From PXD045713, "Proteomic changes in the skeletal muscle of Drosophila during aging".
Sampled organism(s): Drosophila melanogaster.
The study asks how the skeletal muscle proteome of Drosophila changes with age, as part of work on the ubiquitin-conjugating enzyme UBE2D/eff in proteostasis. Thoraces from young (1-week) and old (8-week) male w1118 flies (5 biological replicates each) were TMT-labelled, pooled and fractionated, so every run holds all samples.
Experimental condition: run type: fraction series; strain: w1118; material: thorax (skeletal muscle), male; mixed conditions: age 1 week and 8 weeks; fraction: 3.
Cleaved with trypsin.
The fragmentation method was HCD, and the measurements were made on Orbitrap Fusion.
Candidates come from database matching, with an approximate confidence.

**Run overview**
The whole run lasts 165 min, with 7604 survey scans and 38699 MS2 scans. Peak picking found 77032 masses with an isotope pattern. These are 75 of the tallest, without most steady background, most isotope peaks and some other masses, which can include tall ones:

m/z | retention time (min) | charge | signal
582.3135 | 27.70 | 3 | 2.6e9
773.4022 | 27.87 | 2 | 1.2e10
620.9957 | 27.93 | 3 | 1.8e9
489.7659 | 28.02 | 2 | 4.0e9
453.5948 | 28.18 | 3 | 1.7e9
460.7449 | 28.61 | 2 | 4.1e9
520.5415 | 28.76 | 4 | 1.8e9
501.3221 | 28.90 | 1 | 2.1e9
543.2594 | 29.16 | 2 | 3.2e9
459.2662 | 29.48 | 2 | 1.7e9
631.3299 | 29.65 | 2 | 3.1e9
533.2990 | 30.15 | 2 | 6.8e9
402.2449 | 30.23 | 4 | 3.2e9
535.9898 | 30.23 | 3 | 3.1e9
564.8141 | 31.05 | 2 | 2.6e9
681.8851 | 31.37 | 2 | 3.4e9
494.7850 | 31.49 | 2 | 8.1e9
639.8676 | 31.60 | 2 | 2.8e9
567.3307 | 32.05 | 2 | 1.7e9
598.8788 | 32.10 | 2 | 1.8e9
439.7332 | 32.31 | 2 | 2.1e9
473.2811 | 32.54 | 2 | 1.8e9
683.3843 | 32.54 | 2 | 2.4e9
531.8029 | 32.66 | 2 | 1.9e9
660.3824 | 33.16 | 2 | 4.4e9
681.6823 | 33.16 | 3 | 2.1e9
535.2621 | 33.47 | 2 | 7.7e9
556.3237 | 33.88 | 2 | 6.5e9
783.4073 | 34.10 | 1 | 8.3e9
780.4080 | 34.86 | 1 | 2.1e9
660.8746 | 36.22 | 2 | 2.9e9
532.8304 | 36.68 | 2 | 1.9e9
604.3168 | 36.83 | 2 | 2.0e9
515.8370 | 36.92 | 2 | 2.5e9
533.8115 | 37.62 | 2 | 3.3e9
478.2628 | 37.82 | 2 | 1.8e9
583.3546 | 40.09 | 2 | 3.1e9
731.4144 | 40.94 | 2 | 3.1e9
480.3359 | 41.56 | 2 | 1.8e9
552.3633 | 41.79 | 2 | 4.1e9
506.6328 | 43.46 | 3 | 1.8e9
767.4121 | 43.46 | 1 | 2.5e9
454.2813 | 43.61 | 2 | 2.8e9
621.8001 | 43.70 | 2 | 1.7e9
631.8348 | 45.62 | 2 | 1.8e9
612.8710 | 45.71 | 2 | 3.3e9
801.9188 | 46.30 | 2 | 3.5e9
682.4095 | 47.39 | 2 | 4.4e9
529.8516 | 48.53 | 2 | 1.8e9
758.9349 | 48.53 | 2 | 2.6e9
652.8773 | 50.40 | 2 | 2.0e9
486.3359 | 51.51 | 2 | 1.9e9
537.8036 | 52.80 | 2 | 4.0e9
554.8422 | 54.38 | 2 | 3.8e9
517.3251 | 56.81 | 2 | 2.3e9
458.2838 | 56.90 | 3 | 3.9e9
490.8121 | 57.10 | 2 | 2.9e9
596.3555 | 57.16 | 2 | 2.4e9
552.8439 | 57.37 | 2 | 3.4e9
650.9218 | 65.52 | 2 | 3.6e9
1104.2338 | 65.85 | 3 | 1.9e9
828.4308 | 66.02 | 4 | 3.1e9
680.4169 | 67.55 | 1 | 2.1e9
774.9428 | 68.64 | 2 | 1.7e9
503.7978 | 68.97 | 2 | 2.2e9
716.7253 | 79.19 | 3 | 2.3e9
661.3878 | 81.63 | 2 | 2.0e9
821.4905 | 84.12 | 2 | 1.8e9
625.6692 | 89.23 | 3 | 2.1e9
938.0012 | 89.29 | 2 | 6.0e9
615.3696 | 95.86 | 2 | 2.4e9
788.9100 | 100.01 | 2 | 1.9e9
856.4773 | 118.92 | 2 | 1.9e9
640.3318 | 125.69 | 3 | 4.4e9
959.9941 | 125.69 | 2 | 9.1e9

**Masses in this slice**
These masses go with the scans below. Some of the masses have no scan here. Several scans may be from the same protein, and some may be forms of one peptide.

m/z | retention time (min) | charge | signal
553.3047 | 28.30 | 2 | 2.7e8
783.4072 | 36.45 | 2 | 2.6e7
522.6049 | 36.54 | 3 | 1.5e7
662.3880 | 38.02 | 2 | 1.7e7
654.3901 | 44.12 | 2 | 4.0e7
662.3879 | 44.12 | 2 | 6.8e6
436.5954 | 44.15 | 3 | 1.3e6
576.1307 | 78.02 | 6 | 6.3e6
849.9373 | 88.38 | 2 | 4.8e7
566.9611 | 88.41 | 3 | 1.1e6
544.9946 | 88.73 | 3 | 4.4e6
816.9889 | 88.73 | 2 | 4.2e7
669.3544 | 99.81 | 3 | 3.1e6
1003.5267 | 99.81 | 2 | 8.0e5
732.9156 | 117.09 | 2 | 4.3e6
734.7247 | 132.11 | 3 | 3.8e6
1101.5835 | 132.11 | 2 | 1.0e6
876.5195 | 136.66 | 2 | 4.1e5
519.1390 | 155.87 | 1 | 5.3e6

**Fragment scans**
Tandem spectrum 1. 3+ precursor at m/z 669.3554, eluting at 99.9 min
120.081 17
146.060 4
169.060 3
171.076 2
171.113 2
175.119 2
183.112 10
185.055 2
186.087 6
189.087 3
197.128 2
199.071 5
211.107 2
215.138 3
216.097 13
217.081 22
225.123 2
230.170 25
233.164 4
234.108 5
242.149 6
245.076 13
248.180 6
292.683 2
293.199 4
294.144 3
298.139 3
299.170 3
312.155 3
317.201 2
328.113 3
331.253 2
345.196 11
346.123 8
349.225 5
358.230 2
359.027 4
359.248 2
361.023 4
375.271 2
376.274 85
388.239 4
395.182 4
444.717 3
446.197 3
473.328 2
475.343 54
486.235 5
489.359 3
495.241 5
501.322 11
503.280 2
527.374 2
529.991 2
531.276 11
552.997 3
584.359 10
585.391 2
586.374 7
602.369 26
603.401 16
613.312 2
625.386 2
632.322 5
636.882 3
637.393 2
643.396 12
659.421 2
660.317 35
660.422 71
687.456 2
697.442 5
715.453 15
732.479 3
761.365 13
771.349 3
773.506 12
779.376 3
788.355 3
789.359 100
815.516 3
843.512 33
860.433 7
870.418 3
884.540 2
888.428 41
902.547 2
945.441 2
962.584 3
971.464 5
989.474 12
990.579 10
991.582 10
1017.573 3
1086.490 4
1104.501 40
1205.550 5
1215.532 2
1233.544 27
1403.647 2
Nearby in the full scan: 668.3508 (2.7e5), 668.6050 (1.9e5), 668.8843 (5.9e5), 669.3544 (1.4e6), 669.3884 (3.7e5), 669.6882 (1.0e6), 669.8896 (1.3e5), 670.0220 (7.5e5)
ID: (tmt)-DWEEVTDELGQVK(tmt) - 99%
Fragment assignments: 789.359 is b4+, 376.274 is y1+, 660.422 is y4+, 475.343 is y2+, 888.428 is b5+, 1104.501 is b7+, 660.317 is b3+, 1233.544 is b8+, 230.170 is cleaved tag, 217.081 is int(TD), 603.401 is y3+, 245.076 is int(DE), 761.365 is a4+, 989.474 is b6+, 643.396 is y4-NH3+, 773.506 is y5+, 345.196 is b1+, 531.276 is b2+, 346.123 is int(TDE), 586.374 is y3-NH3+, 860.433 is a5+, 186.087 is int(GQ), 199.071 is int(TD-H2O), 1205.550 is a8+, 971.464 is b6-H2O+, 632.322 is a3+, 1086.490 is b7-H2O+, 299.170 is int(LGQ), 328.113 is int(TDE-H2O), 189.087 is int(TD-CO), 1017.573 is y7+, 771.349 is b4-H2O+, 870.418 is b5-H2O+, 902.547 is y6+, 503.280 is a2+, 171.113 is int(LG), 359.248 is y1-NH3+, 317.201 is a1+, 884.540 is y6-H2O+, 1403.647 is b10+, 585.391 is y3-H2O+, 1215.532 is b8-H2O+

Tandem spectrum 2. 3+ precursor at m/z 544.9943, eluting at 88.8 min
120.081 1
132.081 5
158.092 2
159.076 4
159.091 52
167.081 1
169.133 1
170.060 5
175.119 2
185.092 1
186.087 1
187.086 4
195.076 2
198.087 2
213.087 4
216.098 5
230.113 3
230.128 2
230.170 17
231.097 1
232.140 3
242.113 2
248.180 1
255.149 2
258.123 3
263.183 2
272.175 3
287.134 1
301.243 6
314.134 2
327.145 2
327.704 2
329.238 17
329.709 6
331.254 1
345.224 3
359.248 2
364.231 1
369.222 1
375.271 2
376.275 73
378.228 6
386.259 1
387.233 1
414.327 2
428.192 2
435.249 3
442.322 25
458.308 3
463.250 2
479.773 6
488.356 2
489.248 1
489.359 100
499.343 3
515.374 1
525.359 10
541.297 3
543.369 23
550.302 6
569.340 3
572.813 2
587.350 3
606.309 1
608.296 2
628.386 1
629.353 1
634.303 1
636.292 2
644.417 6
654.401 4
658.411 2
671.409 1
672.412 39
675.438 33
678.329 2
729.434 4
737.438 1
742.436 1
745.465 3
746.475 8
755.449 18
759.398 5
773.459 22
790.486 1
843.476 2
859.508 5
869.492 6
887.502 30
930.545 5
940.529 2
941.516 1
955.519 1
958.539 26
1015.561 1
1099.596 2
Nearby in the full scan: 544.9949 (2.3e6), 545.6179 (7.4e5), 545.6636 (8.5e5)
ID: (tmt)-VITETNAWLK(tmt) - 99%
Fragment assignments: 489.359 is y2+, 376.275 is y1+, 159.091 is W immonium, 672.412 is b4+, 675.438 is y3+, 887.502 is b6+, 958.539 is b7+, 442.322 is b2+, 543.369 is b3+, 773.459 is b5+, 755.449 is b5-H2O+, 230.170 is cleaved tag, 329.238 is b1+, 525.359 is b3-H2O+, 746.475 is y4+, 869.492 is b6-H2O+, 329.709 is y3-NH3++, 644.417 is a4+, 301.243 is a1+, 859.508 is a6+, 216.098 is int(TN), 930.545 is a7+, 654.401 is b4-H2O+, 213.087 is int(TE-H2O), 745.465 is a5+, 258.123 is int(AW), 414.327 is a2+, 198.087 is int(TN-H2O), 230.128 is int(AW-CO), 940.529 is b7-H2O+, 158.092 is int(NA-CO), 658.411 is y3-NH3+, 359.248 is y1-NH3+, 287.134 is int(TNA), 186.087 is int(NA), 941.516 is b7-NH3+, 515.374 is a3+, 231.097 is int(TE)

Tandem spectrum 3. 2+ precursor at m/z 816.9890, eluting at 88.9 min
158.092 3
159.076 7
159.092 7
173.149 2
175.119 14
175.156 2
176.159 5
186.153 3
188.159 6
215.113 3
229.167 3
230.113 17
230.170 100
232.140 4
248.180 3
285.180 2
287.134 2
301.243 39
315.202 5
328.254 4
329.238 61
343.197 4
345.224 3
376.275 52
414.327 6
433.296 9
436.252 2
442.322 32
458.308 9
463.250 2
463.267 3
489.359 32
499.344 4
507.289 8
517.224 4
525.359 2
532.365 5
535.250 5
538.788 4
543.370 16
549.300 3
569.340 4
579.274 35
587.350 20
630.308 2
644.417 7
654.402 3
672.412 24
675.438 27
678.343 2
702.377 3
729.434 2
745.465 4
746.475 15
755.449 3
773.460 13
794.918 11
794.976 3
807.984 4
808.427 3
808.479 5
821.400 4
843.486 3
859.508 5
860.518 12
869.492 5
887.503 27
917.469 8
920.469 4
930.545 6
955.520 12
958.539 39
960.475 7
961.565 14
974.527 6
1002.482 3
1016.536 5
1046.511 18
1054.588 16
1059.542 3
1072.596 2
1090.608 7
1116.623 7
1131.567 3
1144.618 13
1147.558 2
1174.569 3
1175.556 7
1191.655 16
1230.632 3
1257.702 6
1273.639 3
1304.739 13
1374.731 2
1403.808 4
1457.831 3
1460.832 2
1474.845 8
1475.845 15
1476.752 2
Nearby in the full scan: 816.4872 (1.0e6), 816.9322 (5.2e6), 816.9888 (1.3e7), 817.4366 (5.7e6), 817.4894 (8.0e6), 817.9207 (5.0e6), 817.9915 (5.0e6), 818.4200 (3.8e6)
Same neutral mass as scan 2, at another charge and at about the same time. The peaks in common include scan 2's b4+, b5+, b6+, b7+, y1+, y2+, y3+ and y4+.
ID: (tmt)-VITETNAWLK(tmt) - 99%
Fragment assignments: 230.170 is cleaved tag, 329.238 is b1+, 376.275 is y1+, 958.539 is b7+, 301.243 is a1+, 489.359 is y2+, 442.322 is b2+, 887.503 is b6+, 675.438 is y3+, 672.412 is b4+, 1191.655 is y8+, 543.370 is b3+, 746.475 is y4+, 961.565 is y6+, 1304.739 is y9+, 1144.618 is b8+, 773.460 is b5+, 860.518 is y5+, 644.417 is a4+, 1090.608 is y7+, 1116.623 is a8+, 159.092 is W immonium, 414.327 is a2+, 1257.702 is b9+, 930.545 is a7+, 808.479 is p-NH3++, 859.508 is a6+, 869.492 is b6-H2O+, 745.465 is a5+, 807.984 is p-H2O++, 654.402 is b4-H2O+, 755.449 is b5-H2O+, 843.486 is y5-NH3+, 525.359 is b3-H2O+, 287.134 is int(TNA), 1072.596 is y7-H2O+

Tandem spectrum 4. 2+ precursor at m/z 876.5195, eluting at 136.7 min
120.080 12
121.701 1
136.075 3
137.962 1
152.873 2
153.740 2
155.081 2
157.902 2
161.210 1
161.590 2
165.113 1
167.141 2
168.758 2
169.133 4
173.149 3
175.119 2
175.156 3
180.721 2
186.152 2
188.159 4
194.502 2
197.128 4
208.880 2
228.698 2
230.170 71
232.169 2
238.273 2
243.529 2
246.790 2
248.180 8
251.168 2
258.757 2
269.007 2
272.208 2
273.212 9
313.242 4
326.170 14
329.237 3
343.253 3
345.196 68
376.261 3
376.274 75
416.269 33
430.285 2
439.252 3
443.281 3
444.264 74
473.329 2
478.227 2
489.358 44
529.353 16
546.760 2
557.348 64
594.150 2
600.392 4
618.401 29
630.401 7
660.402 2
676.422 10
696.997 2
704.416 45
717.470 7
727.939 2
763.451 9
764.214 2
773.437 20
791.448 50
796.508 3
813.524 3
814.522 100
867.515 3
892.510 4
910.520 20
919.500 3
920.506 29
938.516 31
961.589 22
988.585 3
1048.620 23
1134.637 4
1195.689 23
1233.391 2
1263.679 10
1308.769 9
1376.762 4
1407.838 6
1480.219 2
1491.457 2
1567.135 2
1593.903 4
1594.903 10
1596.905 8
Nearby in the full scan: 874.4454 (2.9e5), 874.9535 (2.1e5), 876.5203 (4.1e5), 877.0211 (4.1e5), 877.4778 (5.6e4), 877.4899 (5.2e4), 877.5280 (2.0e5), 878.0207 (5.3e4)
ID: (tmt)-DVIFSFPVEIK(tmt) - 99%
Fragment assignments: 814.522 is y5+, 376.274 is y1+, 444.264 is b2+, 230.170 is cleaved tag, 345.196 is b1+, 557.348 is b3+, 791.448 is b5+, 704.416 is b4+, 489.358 is y2+, 416.269 is a2+, 938.516 is b6+, 920.506 is b6-H2O+, 618.401 is y3+, 1048.620 is y7+, 1195.689 is y8+, 961.589 is y6+, 773.437 is b5-H2O+, 910.520 is a6+, 529.353 is a3+, 326.170 is int(PVE), 120.080 is F immonium, 1263.679 is b9+, 676.422 is a4+, 763.451 is a5+, 1308.769 is y9+, 717.470 is y4+, 1407.838 is y10+, 169.133 is int(PV-CO), 1376.762 is b10+, 197.128 is int(PV), 1134.637 is b8+, 600.392 is y3-H2O+, 867.515 is p-H2O++, 439.252 is int(PVEI), 796.508 is y5-H2O+

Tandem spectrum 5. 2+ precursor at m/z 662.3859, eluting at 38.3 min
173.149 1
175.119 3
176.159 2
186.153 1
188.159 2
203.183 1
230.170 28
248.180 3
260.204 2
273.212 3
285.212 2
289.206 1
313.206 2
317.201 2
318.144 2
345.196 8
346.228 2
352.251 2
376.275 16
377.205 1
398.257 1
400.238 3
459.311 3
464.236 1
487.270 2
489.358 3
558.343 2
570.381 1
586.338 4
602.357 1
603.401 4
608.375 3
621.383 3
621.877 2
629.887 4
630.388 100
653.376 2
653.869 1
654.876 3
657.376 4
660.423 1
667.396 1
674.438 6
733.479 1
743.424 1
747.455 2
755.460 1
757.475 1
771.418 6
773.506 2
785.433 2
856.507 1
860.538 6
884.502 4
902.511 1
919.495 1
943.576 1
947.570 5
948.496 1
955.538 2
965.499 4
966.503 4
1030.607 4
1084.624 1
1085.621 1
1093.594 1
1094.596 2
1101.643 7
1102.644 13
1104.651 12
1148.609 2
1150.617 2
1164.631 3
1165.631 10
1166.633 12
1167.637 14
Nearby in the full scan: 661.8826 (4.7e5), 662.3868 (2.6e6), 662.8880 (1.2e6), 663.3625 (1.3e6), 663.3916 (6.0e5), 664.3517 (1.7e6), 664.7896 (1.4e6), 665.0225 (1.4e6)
ID: (tmt)-M(ox)SSVANIK(tmt) - 90%
Fragment assignments: 630.388 is p-CH4SO++, 230.170 is cleaved tag, 376.275 is y1+, 860.538 is y6+, 771.418 is b6-CH4SO+, 674.438 is y4+, 947.570 is y7+, 657.376 is b5-CH4SO+, 884.502 is b7-CH4SO+, 603.401 is y3+, 586.338 is b4-CH4SO+, 489.358 is y2+, 400.238 is b2-CH4SO+, 487.270 is b3-CH4SO+, 773.506 is y5+, 653.376 is p-H2O++, 653.869 is p-NH3++, 377.205 is b1+, 464.236 is b2+, 948.496 is b7+

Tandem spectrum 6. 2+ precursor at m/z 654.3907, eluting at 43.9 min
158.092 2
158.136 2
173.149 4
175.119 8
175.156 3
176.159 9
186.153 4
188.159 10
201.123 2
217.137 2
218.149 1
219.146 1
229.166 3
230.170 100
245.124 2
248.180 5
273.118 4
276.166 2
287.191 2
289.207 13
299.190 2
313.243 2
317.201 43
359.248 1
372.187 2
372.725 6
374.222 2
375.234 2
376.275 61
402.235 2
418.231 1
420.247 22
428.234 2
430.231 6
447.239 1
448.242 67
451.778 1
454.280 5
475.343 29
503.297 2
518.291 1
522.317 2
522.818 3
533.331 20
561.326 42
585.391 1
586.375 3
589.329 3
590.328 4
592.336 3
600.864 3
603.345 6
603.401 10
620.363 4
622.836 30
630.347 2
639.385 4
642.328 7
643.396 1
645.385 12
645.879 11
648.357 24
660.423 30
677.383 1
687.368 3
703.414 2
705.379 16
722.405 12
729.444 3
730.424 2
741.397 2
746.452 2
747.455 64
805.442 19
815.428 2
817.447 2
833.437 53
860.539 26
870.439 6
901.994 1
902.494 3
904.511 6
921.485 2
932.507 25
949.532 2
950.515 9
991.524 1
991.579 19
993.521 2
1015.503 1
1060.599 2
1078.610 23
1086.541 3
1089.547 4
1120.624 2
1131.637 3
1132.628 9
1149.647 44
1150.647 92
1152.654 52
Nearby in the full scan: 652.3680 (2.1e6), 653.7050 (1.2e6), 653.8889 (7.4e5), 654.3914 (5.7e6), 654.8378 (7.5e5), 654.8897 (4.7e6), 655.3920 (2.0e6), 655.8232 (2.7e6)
ID: (tmt)-SMISGQVK(tmt) - 99%
Fragment assignments: 230.170 is cleaved tag, 448.242 is b2+, 747.455 is y5+, 376.275 is y1+, 833.437 is b6+, 317.201 is b1+, 561.326 is b3+, 660.423 is y4+, 475.343 is y2+, 860.539 is y6+, 932.507 is b7+, 648.357 is b4+, 420.247 is a2+, 533.331 is a3+, 991.579 is y7+, 805.442 is a6+, 705.379 is b5+, 289.207 is a1+, 645.385 is p-H2O++, 645.879 is p-NH3++, 603.401 is y3+, 904.511 is a7+, 430.231 is b2-H2O+, 273.118 is int(SGQ), 620.363 is a4+, 586.375 is y3-NH3+, 687.368 is b5-H2O+, 729.444 is y5-H2O+, 630.347 is b4-H2O+, 815.428 is b6-H2O+, 730.424 is y5-NH3+, 372.187 is int(SGQV), 201.123 is int(IS), 359.248 is y1-NH3+, 643.396 is y4-NH3+, 677.383 is a5+, 585.391 is y3-H2O+

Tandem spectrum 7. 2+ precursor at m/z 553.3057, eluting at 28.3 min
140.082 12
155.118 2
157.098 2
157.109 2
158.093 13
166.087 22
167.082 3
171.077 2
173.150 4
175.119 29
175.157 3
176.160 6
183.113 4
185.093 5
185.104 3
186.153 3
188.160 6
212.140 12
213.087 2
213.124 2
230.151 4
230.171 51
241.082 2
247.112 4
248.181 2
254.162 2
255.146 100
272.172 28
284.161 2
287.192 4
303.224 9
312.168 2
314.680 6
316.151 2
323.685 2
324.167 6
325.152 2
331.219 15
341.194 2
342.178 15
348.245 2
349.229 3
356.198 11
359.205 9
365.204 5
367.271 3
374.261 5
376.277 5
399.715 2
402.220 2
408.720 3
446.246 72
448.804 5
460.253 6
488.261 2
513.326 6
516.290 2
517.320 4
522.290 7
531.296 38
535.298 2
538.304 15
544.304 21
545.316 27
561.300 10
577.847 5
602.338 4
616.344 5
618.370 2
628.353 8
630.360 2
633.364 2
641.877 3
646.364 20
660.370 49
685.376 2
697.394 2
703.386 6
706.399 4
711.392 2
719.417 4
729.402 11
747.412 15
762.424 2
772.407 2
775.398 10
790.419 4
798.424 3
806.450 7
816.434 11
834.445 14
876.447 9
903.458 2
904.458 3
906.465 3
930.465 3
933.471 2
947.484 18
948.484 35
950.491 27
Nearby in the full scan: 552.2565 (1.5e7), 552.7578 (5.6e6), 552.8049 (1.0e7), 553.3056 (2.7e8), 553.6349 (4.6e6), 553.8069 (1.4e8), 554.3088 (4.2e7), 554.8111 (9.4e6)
ID: (tmt)-TDVTTSPR - 99%
Fragment assignments: 255.146 is y2-NH3+, 446.246 is b2+, 230.171 is cleaved tag, 660.370 is y6+, 175.119 is y1+, 272.172 is y2+, 545.316 is b3+, 544.304 is p-H2O++, 646.364 is b4+, 342.178 is y3-NH3+, 747.412 is b5+, 331.219 is b1+, 834.445 is b6+, 158.093 is y1-NH3+, 729.402 is b5-H2O+, 816.434 is b6-H2O+, 775.398 is y7+, 561.300 is y5+, 303.224 is a1+, 359.205 is y3+, 628.353 is b4-H2O+, 806.450 is a6+, 460.253 is y4+, 185.093 is int(SP), 719.417 is a5+, 517.320 is a3+, 167.082 is int(SP-H2O), 157.098 is int(SP-CO), 618.370 is a4+, 157.109 is y1-H2O+, 341.194 is y3-H2O+, 254.162 is y2-H2O+, 316.151 is int(DVT)

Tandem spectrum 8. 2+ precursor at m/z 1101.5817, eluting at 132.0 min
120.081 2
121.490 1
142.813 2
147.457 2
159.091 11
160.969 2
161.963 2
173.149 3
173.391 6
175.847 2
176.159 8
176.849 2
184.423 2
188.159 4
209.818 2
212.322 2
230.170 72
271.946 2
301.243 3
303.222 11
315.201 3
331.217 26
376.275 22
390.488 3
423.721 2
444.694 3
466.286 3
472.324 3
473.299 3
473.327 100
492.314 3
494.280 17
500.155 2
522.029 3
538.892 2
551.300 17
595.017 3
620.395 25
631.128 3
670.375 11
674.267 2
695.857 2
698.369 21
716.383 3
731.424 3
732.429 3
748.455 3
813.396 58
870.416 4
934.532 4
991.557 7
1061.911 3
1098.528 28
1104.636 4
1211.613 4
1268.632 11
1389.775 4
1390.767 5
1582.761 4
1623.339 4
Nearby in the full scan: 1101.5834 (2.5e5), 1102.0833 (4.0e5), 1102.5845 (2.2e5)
ID: (tmt)-TYGFDGLDLGWQFPK(tmt) - 99%
Fragment assignments: 473.327 is y2+, 230.170 is cleaved tag, 813.396 is b5+, 1098.528 is b8+, 331.217 is b1+, 620.395 is y3+, 376.275 is y1+, 698.369 is b4+, 551.300 is b3+, 494.280 is b2+, 670.375 is a4+, 159.091 is W immonium, 303.222 is a1+, 1268.632 is b10+, 991.557 is y6+, 1390.767 is y10+ isotope, 1104.636 is y7+, 1582.761 is b12+, 1389.775 is y10+, 1211.613 is b9+, 934.532 is y5+, 870.416 is b6+, 748.455 is y4+, 731.424 is y4-NH3+, 466.286 is a2+, 120.081 is F immonium

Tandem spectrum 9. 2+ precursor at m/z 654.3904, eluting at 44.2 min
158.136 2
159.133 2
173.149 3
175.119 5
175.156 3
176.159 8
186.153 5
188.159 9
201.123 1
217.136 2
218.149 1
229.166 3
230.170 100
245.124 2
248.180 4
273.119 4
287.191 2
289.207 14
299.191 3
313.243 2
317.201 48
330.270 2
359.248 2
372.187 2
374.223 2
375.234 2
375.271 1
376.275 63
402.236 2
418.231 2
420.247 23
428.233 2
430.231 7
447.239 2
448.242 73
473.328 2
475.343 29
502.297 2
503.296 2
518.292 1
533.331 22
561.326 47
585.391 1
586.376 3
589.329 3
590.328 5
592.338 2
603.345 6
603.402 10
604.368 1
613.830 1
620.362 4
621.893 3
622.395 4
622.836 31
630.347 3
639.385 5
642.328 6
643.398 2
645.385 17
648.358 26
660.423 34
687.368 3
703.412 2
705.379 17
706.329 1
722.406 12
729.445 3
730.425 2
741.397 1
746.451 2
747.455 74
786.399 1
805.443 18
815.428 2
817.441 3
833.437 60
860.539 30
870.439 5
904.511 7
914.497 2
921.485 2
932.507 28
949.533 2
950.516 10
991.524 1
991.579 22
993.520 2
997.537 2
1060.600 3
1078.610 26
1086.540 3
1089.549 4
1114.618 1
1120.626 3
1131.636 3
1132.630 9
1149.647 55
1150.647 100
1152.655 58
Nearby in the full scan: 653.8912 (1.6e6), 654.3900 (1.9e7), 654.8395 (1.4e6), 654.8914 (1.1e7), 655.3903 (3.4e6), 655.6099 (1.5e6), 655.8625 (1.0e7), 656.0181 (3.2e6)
Same precursor as scan 6 and at about the same time. Shared peaks include scan 6's b7+, y1+, y2+, y3+, y4+, y5+, y6+ and y7+.
ID: (tmt)-SMISGQVK(tmt) - 99%
Fragment assignments: 230.170 is cleaved tag, 747.455 is y5+, 448.242 is b2+, 376.275 is y1+, 833.437 is b6+, 317.201 is b1+, 561.326 is b3+, 660.423 is y4+, 860.539 is y6+, 475.343 is y2+, 932.507 is b7+, 648.358 is b4+, 420.247 is a2+, 991.579 is y7+, 533.331 is a3+, 805.443 is a6+, 645.385 is p-H2O++, 705.379 is b5+, 289.207 is a1+, 603.402 is y3+, 904.511 is a7+, 430.231 is b2-H2O+, 273.119 is int(SGQ), 620.362 is a4+, 586.376 is y3-NH3+, 729.445 is y5-H2O+, 687.368 is b5-H2O+, 630.347 is b4-H2O+, 815.428 is b6-H2O+, 372.187 is int(SGQV), 730.425 is y5-NH3+, 359.248 is y1-NH3+, 643.398 is y4-NH3+, 914.497 is b7-H2O+, 201.123 is int(IS), 585.391 is y3-H2O+

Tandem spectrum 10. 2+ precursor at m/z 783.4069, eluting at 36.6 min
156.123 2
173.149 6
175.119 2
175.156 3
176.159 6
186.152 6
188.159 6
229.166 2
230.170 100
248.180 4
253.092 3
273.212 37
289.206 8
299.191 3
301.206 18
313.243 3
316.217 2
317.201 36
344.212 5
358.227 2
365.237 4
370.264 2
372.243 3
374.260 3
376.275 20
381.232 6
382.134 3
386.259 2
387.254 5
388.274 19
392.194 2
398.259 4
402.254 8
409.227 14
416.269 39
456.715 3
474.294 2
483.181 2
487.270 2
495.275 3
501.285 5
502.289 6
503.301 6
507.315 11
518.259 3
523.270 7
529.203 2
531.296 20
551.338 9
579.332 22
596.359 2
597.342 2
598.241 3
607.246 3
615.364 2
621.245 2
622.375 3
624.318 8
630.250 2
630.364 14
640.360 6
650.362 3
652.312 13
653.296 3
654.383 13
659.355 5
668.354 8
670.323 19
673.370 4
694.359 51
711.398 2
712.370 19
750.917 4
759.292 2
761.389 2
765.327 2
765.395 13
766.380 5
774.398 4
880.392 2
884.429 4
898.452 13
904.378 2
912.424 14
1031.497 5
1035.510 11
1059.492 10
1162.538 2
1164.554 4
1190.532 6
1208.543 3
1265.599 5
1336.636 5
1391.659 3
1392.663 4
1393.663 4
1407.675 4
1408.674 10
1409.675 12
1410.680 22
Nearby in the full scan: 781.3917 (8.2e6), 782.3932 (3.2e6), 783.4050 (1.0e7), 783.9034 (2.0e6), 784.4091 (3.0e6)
ID: (tmt)-ATEHDEFMK(tmt) - 99%
Fragment assignments: 230.170 is cleaved tag, 273.212 is a1+, 376.275 is y1+, 531.296 is b3+, 301.206 is b1+, 912.424 is b6+, 654.383 is y3+, 898.452 is y5+, 1035.510 is y6+, 507.315 is y2+, 1059.492 is b7+, 668.354 is b4+, 402.254 is b2+, 640.360 is a4+, 503.301 is a3+, 1190.532 is b8+, 1265.599 is y8+, 1031.497 is a7+, 884.429 is a6+, 774.398 is p-H2O++, 1164.554 is y7+, 456.715 is b6++, 374.260 is a2+, 518.259 is y6++, 382.134 is int(EHD), 392.194 is b5++, 483.181 is int(TEHD), 529.203 is int(HDEF), 1162.538 is a8+

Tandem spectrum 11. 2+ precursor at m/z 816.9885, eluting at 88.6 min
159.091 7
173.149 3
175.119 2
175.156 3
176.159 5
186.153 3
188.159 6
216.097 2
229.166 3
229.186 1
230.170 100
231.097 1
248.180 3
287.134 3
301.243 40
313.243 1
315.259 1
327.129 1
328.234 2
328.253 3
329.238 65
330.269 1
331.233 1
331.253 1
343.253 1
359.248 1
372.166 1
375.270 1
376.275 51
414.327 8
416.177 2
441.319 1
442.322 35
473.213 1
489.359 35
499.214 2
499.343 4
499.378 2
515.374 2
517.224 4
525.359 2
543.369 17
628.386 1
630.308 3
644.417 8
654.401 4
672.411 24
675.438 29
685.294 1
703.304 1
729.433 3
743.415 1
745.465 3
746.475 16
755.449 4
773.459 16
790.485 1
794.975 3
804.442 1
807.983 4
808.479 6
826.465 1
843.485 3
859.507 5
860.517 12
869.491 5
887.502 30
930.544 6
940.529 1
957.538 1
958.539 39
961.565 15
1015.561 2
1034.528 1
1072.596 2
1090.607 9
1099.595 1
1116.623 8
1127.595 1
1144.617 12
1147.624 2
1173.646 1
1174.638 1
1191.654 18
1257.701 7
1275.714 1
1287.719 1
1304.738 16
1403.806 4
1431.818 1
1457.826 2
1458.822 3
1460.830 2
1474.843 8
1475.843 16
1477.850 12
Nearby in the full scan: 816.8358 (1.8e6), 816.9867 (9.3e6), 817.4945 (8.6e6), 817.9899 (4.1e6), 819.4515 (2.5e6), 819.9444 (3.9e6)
The same precursor as scan 3 and at about the same time. Recurring here: scan 3's y2+, y3+, y4+, y5+, y6+, y7+, y8+ and y9+.
ID: (tmt)-VITETNAWLK(tmt) - 99%
Fragment assignments: 230.170 is cleaved tag, 329.238 is b1+, 376.275 is y1+, 301.243 is a1+, 958.539 is b7+, 489.359 is y2+, 442.322 is b2+, 887.502 is b6+, 675.438 is y3+, 672.411 is b4+, 1191.654 is y8+, 543.369 is b3+, 1304.738 is y9+, 773.459 is b5+, 746.475 is y4+, 961.565 is y6+, 1144.617 is b8+, 860.517 is y5+, 1090.607 is y7+, 644.417 is a4+, 1116.623 is a8+, 414.327 is a2+, 159.091 is W immonium, 1257.701 is b9+, 808.479 is p-NH3++, 930.544 is a7+, 859.507 is a6+, 869.491 is b6-H2O+, 654.401 is b4-H2O+, 807.983 is p-H2O++, 755.449 is b5-H2O+, 745.465 is a5+, 843.485 is y5-NH3+, 287.134 is int(TNA), 525.359 is b3-H2O+, 216.097 is int(TN), 1072.596 is y7-H2O+, 515.374 is a3+, 416.177 is int(ETNA), 1174.638 is y8-NH3+, 231.097 is int(TE), 372.166 is int(NAW), 940.529 is b7-H2O+, 1127.595 is b8-NH3+, 359.248 is y1-NH3+, 1173.646 is y8-H2O+, 1287.719 is y9-NH3+, 473.213 is int(TNAW)

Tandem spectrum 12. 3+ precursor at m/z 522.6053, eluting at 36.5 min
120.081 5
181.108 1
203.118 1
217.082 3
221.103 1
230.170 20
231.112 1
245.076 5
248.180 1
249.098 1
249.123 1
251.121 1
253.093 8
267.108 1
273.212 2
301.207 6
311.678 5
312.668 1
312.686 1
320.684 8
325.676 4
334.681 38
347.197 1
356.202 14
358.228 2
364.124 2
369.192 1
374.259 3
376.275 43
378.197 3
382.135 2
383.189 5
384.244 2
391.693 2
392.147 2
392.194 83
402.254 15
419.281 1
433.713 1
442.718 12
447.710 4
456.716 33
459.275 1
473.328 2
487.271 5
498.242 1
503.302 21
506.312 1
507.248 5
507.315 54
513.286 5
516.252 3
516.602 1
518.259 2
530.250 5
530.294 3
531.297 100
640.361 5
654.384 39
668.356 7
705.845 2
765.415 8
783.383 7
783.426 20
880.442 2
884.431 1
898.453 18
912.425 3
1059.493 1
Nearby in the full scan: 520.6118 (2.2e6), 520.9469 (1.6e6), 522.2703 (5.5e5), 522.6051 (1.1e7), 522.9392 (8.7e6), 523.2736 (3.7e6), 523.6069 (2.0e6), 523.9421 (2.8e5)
Same neutral mass as scan 10, at another charge and at about the same time. Recurring here: that scan's b6+, b6++, b7+, y1+, y2+, y3+, y5+ and y6++.
ID: (tmt)-ATEHDEFMK(tmt) - 99%
Fragment assignments: 531.297 is b3+, 392.194 is b5++, 507.315 is y2+, 376.275 is y1+, 654.384 is y3+, 334.681 is b4++, 456.716 is b6++, 503.302 is a3+, 783.426 is y4+, 230.170 is cleaved tag, 898.453 is y5+, 402.254 is b2+, 253.093 is int(HD), 765.415 is y4-H2O+, 783.383 is b5+, 668.356 is b4+, 301.207 is b1+, 383.189 is b5-H2O++, 120.081 is F immonium, 530.250 is b7++, 513.286 is b3-H2O+, 640.361 is a4+, 245.076 is int(DE), 325.676 is b4-H2O++, 447.710 is b6-H2O++, 912.425 is b6+, 217.082 is int(DE-CO), 374.259 is a2+, 518.259 is y6++, 382.135 is int(EHD), 384.244 is b2-H2O+, 364.124 is int(EHD-H2O), 273.212 is a1+, 880.442 is y5-H2O+, 392.147 is int(DEF), 267.108 is int(EH), 249.098 is int(EH-H2O), 1059.493 is b7+, 884.431 is a6+, 516.602 is p-H2O+++

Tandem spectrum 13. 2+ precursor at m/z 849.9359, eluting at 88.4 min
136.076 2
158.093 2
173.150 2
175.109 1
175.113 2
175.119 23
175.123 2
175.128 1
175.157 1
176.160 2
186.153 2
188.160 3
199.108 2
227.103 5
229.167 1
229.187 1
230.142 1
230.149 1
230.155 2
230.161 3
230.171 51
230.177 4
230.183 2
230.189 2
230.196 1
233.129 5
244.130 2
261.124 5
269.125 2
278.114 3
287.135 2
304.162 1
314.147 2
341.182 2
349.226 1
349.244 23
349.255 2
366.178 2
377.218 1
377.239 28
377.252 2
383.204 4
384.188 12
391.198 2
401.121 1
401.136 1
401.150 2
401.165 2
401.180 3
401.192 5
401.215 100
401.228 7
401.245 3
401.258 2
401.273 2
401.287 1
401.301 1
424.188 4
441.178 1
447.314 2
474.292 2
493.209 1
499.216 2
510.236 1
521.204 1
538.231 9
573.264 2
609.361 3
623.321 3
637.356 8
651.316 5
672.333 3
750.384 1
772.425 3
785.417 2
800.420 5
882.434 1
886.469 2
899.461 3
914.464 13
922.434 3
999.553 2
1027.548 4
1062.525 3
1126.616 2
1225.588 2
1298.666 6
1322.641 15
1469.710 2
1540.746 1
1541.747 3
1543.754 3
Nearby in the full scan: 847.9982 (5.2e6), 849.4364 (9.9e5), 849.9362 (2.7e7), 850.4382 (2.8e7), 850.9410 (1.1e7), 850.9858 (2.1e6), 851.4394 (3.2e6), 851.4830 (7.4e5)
ID: (tmt)-FPYYNIVGDPER - 99%
Fragment assignments: 401.215 is y3+, 230.171 is cleaved tag, 377.239 is b1+, 175.119 is y1+, 349.244 is a1+, 1322.641 is y11+, 914.464 is b5+, 384.188 is y3-NH3+, 538.231 is int(PYYN), 637.356 is b3+, 1298.666 is b9+, 261.124 is int(PY), 651.316 is int(PYYNI), 800.420 is b4+, 233.129 is int(PY-CO), 227.103 is int(PE), 1027.548 is b6+, 383.204 is y3-H2O+, 424.188 is int(PYY), 772.425 is a4+, 609.361 is a3+, 1062.525 is y9+, 899.461 is y8+, 672.333 is y6+, 278.114 is int(YN), 474.292 is b2+, 199.108 is int(PE-CO), 999.553 is a6+, 287.135 is y2-NH3+, 136.076 is Y immonium, 1225.588 is y10+, 573.264 is y5+, 1126.616 is b7+, 499.216 is y4-NH3+, 785.417 is y7+, 158.093 is y1-NH3+, 886.469 is a5+, 391.198 is int(YNI), 750.384 is int(PYYNIV), 441.178 is int(YYN), 304.162 is y2+, 882.434 is y8-NH3+

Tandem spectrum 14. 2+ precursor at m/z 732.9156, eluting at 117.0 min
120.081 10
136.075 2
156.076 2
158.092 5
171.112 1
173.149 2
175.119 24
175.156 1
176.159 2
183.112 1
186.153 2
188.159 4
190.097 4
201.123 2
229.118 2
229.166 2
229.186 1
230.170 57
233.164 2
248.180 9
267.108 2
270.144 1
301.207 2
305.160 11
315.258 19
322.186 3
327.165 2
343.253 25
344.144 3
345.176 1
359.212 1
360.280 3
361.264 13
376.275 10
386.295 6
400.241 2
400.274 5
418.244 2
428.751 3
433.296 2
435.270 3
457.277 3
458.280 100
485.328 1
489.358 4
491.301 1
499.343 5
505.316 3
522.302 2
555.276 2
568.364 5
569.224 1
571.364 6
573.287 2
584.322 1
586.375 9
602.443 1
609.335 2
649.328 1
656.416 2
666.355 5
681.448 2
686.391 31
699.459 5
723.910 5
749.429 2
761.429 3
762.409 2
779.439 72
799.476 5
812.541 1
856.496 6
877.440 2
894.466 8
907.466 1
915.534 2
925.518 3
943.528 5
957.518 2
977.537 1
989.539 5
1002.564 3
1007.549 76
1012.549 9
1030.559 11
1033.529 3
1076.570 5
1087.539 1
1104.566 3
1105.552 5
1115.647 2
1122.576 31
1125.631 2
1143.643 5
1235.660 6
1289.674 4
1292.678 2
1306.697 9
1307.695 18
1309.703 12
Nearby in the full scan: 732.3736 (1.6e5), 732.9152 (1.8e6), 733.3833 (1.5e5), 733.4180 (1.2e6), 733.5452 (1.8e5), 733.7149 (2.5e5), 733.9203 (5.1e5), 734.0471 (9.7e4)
ID: (tmt)-LDLDLGSSLFR - 99%
Fragment assignments: 458.280 is b2+, 1007.549 is y9+, 779.439 is y7+, 230.170 is cleaved tag, 686.391 is b4+, 1122.576 is y10+, 343.253 is b1+, 175.119 is y1+, 315.258 is a1+, 305.160 is y2-NH3+, 1030.559 is b8+, 120.081 is F immonium, 1012.549 is b8-H2O+, 894.466 is y8+, 571.364 is b3+, 856.496 is b6+, 666.355 is y6+, 723.910 is p-H2O++, 799.476 is b5+, 989.539 is y9-H2O+, 158.092 is y1-NH3+, 1143.643 is b9+, 943.528 is b7+, 1105.552 is y10-NH3+, 322.186 is y2+, 1002.564 is a8+, 344.144 is int(DLD), 1104.566 is y10-H2O+, 925.518 is b7-H2O+, 761.429 is y7-H2O+, 435.270 is y3+, 418.244 is y3-NH3+, 201.123 is int(SL), 1115.647 is a9+, 877.440 is y8-NH3+, 762.409 is y7-NH3+, 609.335 is y5+, 229.118 is int(DL), 522.302 is y4+, 1125.631 is b9-H2O+, 915.534 is a7+, 345.176 is int(LGSS), 183.112 is int(SL-H2O), 171.112 is int(LG), 649.328 is y6-NH3+

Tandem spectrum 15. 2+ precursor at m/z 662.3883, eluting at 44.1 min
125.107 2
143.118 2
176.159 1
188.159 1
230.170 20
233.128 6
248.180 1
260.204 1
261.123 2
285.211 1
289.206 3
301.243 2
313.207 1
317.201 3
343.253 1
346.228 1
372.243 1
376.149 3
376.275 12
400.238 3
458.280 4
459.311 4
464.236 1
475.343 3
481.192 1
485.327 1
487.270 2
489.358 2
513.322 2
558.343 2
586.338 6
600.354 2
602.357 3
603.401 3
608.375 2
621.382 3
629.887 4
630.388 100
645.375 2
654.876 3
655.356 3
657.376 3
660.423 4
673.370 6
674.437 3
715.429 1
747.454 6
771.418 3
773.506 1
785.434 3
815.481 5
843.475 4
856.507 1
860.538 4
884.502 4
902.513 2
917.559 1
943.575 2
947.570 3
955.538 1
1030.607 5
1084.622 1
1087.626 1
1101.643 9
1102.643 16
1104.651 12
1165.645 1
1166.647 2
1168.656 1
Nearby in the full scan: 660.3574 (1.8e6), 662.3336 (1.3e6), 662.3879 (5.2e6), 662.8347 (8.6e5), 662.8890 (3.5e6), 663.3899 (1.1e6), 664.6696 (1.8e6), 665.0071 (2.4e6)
Compared with scan 6, this peptide measures about 16.00 Da heavier. Shared peaks include scan 6's b1+, y1+, y2+, y3+, y4+, y5+ and y6+. Shifted by that mass: that scan's b2+ to 464.236.
ID: (tmt)-SM(ox)ISGQVK(tmt) - 90%
Fragment assignments: 630.388 is p-CH4SO++, 230.170 is cleaved tag, 376.275 is y1+, 747.454 is y5+, 860.538 is y6+, 884.502 is b7-CH4SO+, 660.423 is y4+, 785.434 is b6-CH4SO+, 400.238 is b2-CH4SO+, 317.201 is b1+, 289.206 is a1+, 657.376 is b5-CH4SO+, 603.401 is y3+, 475.343 is y2+, 943.575 is y7-CH4SO+, 513.322 is b3-CH4SO+, 600.354 is b4-CH4SO+, 464.236 is b2+

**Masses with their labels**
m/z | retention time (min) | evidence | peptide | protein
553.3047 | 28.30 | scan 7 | (tmt)-TDVTTSPR | Grp170
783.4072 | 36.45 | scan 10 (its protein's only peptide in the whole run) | (tmt)-ATEHDEFMK(tmt) | mRpS9 (rests on one peptide)
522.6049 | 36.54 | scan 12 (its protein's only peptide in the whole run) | (tmt)-ATEHDEFMK(tmt) | mRpS9 (rests on one peptide)
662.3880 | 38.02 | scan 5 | (tmt)-M(ox)SSVANIK(tmt) | -
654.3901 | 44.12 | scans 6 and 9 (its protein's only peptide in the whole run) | (tmt)-SMISGQVK(tmt) | CREG (rests on one peptide)
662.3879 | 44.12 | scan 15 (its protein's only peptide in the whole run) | (tmt)-SM(ox)ISGQVK(tmt) | CREG (rests on one peptide)
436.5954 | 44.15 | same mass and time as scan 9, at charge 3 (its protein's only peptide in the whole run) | (tmt)-SMISGQVK(tmt) | CREG (rests on one peptide)
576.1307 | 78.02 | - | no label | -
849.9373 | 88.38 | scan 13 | (tmt)-FPYYNIVGDPER | Grp170
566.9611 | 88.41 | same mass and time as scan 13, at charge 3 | (tmt)-FPYYNIVGDPER | Grp170
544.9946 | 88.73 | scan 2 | (tmt)-VITETNAWLK(tmt) | Grp170
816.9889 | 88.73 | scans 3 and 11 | (tmt)-VITETNAWLK(tmt) | Grp170
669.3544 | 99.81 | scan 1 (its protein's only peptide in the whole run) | (tmt)-DWEEVTDELGQVK(tmt) | Rab3GAP1 (rests on one peptide)
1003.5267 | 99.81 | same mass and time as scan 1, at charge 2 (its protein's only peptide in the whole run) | (tmt)-DWEEVTDELGQVK(tmt) | Rab3GAP1 (rests on one peptide)
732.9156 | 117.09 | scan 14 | (tmt)-LDLDLGSSLFR | Idgf4
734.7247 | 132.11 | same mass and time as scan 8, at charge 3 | (tmt)-TYGFDGLDLGWQFPK(tmt) | Idgf4
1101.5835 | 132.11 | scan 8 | (tmt)-TYGFDGLDLGWQFPK(tmt) | Idgf4
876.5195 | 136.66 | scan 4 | (tmt)-DVIFSFPVEIK(tmt) | Mdh1
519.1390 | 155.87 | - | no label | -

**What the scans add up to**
- Scans 2, 3, 7, 11 and 13: 3 peptides of Hypoxia up-regulated protein 1 (Grp170, O46067). These scans cover residues 107-118, 283-290 and 802-811 of its 923 residues.
- Scans 8 and 14: 2 peptides of Chitinase-like protein Idgf4 (Idgf4, Q9W303). These scans cover residues 80-90 and 145-159 of its 442 residues.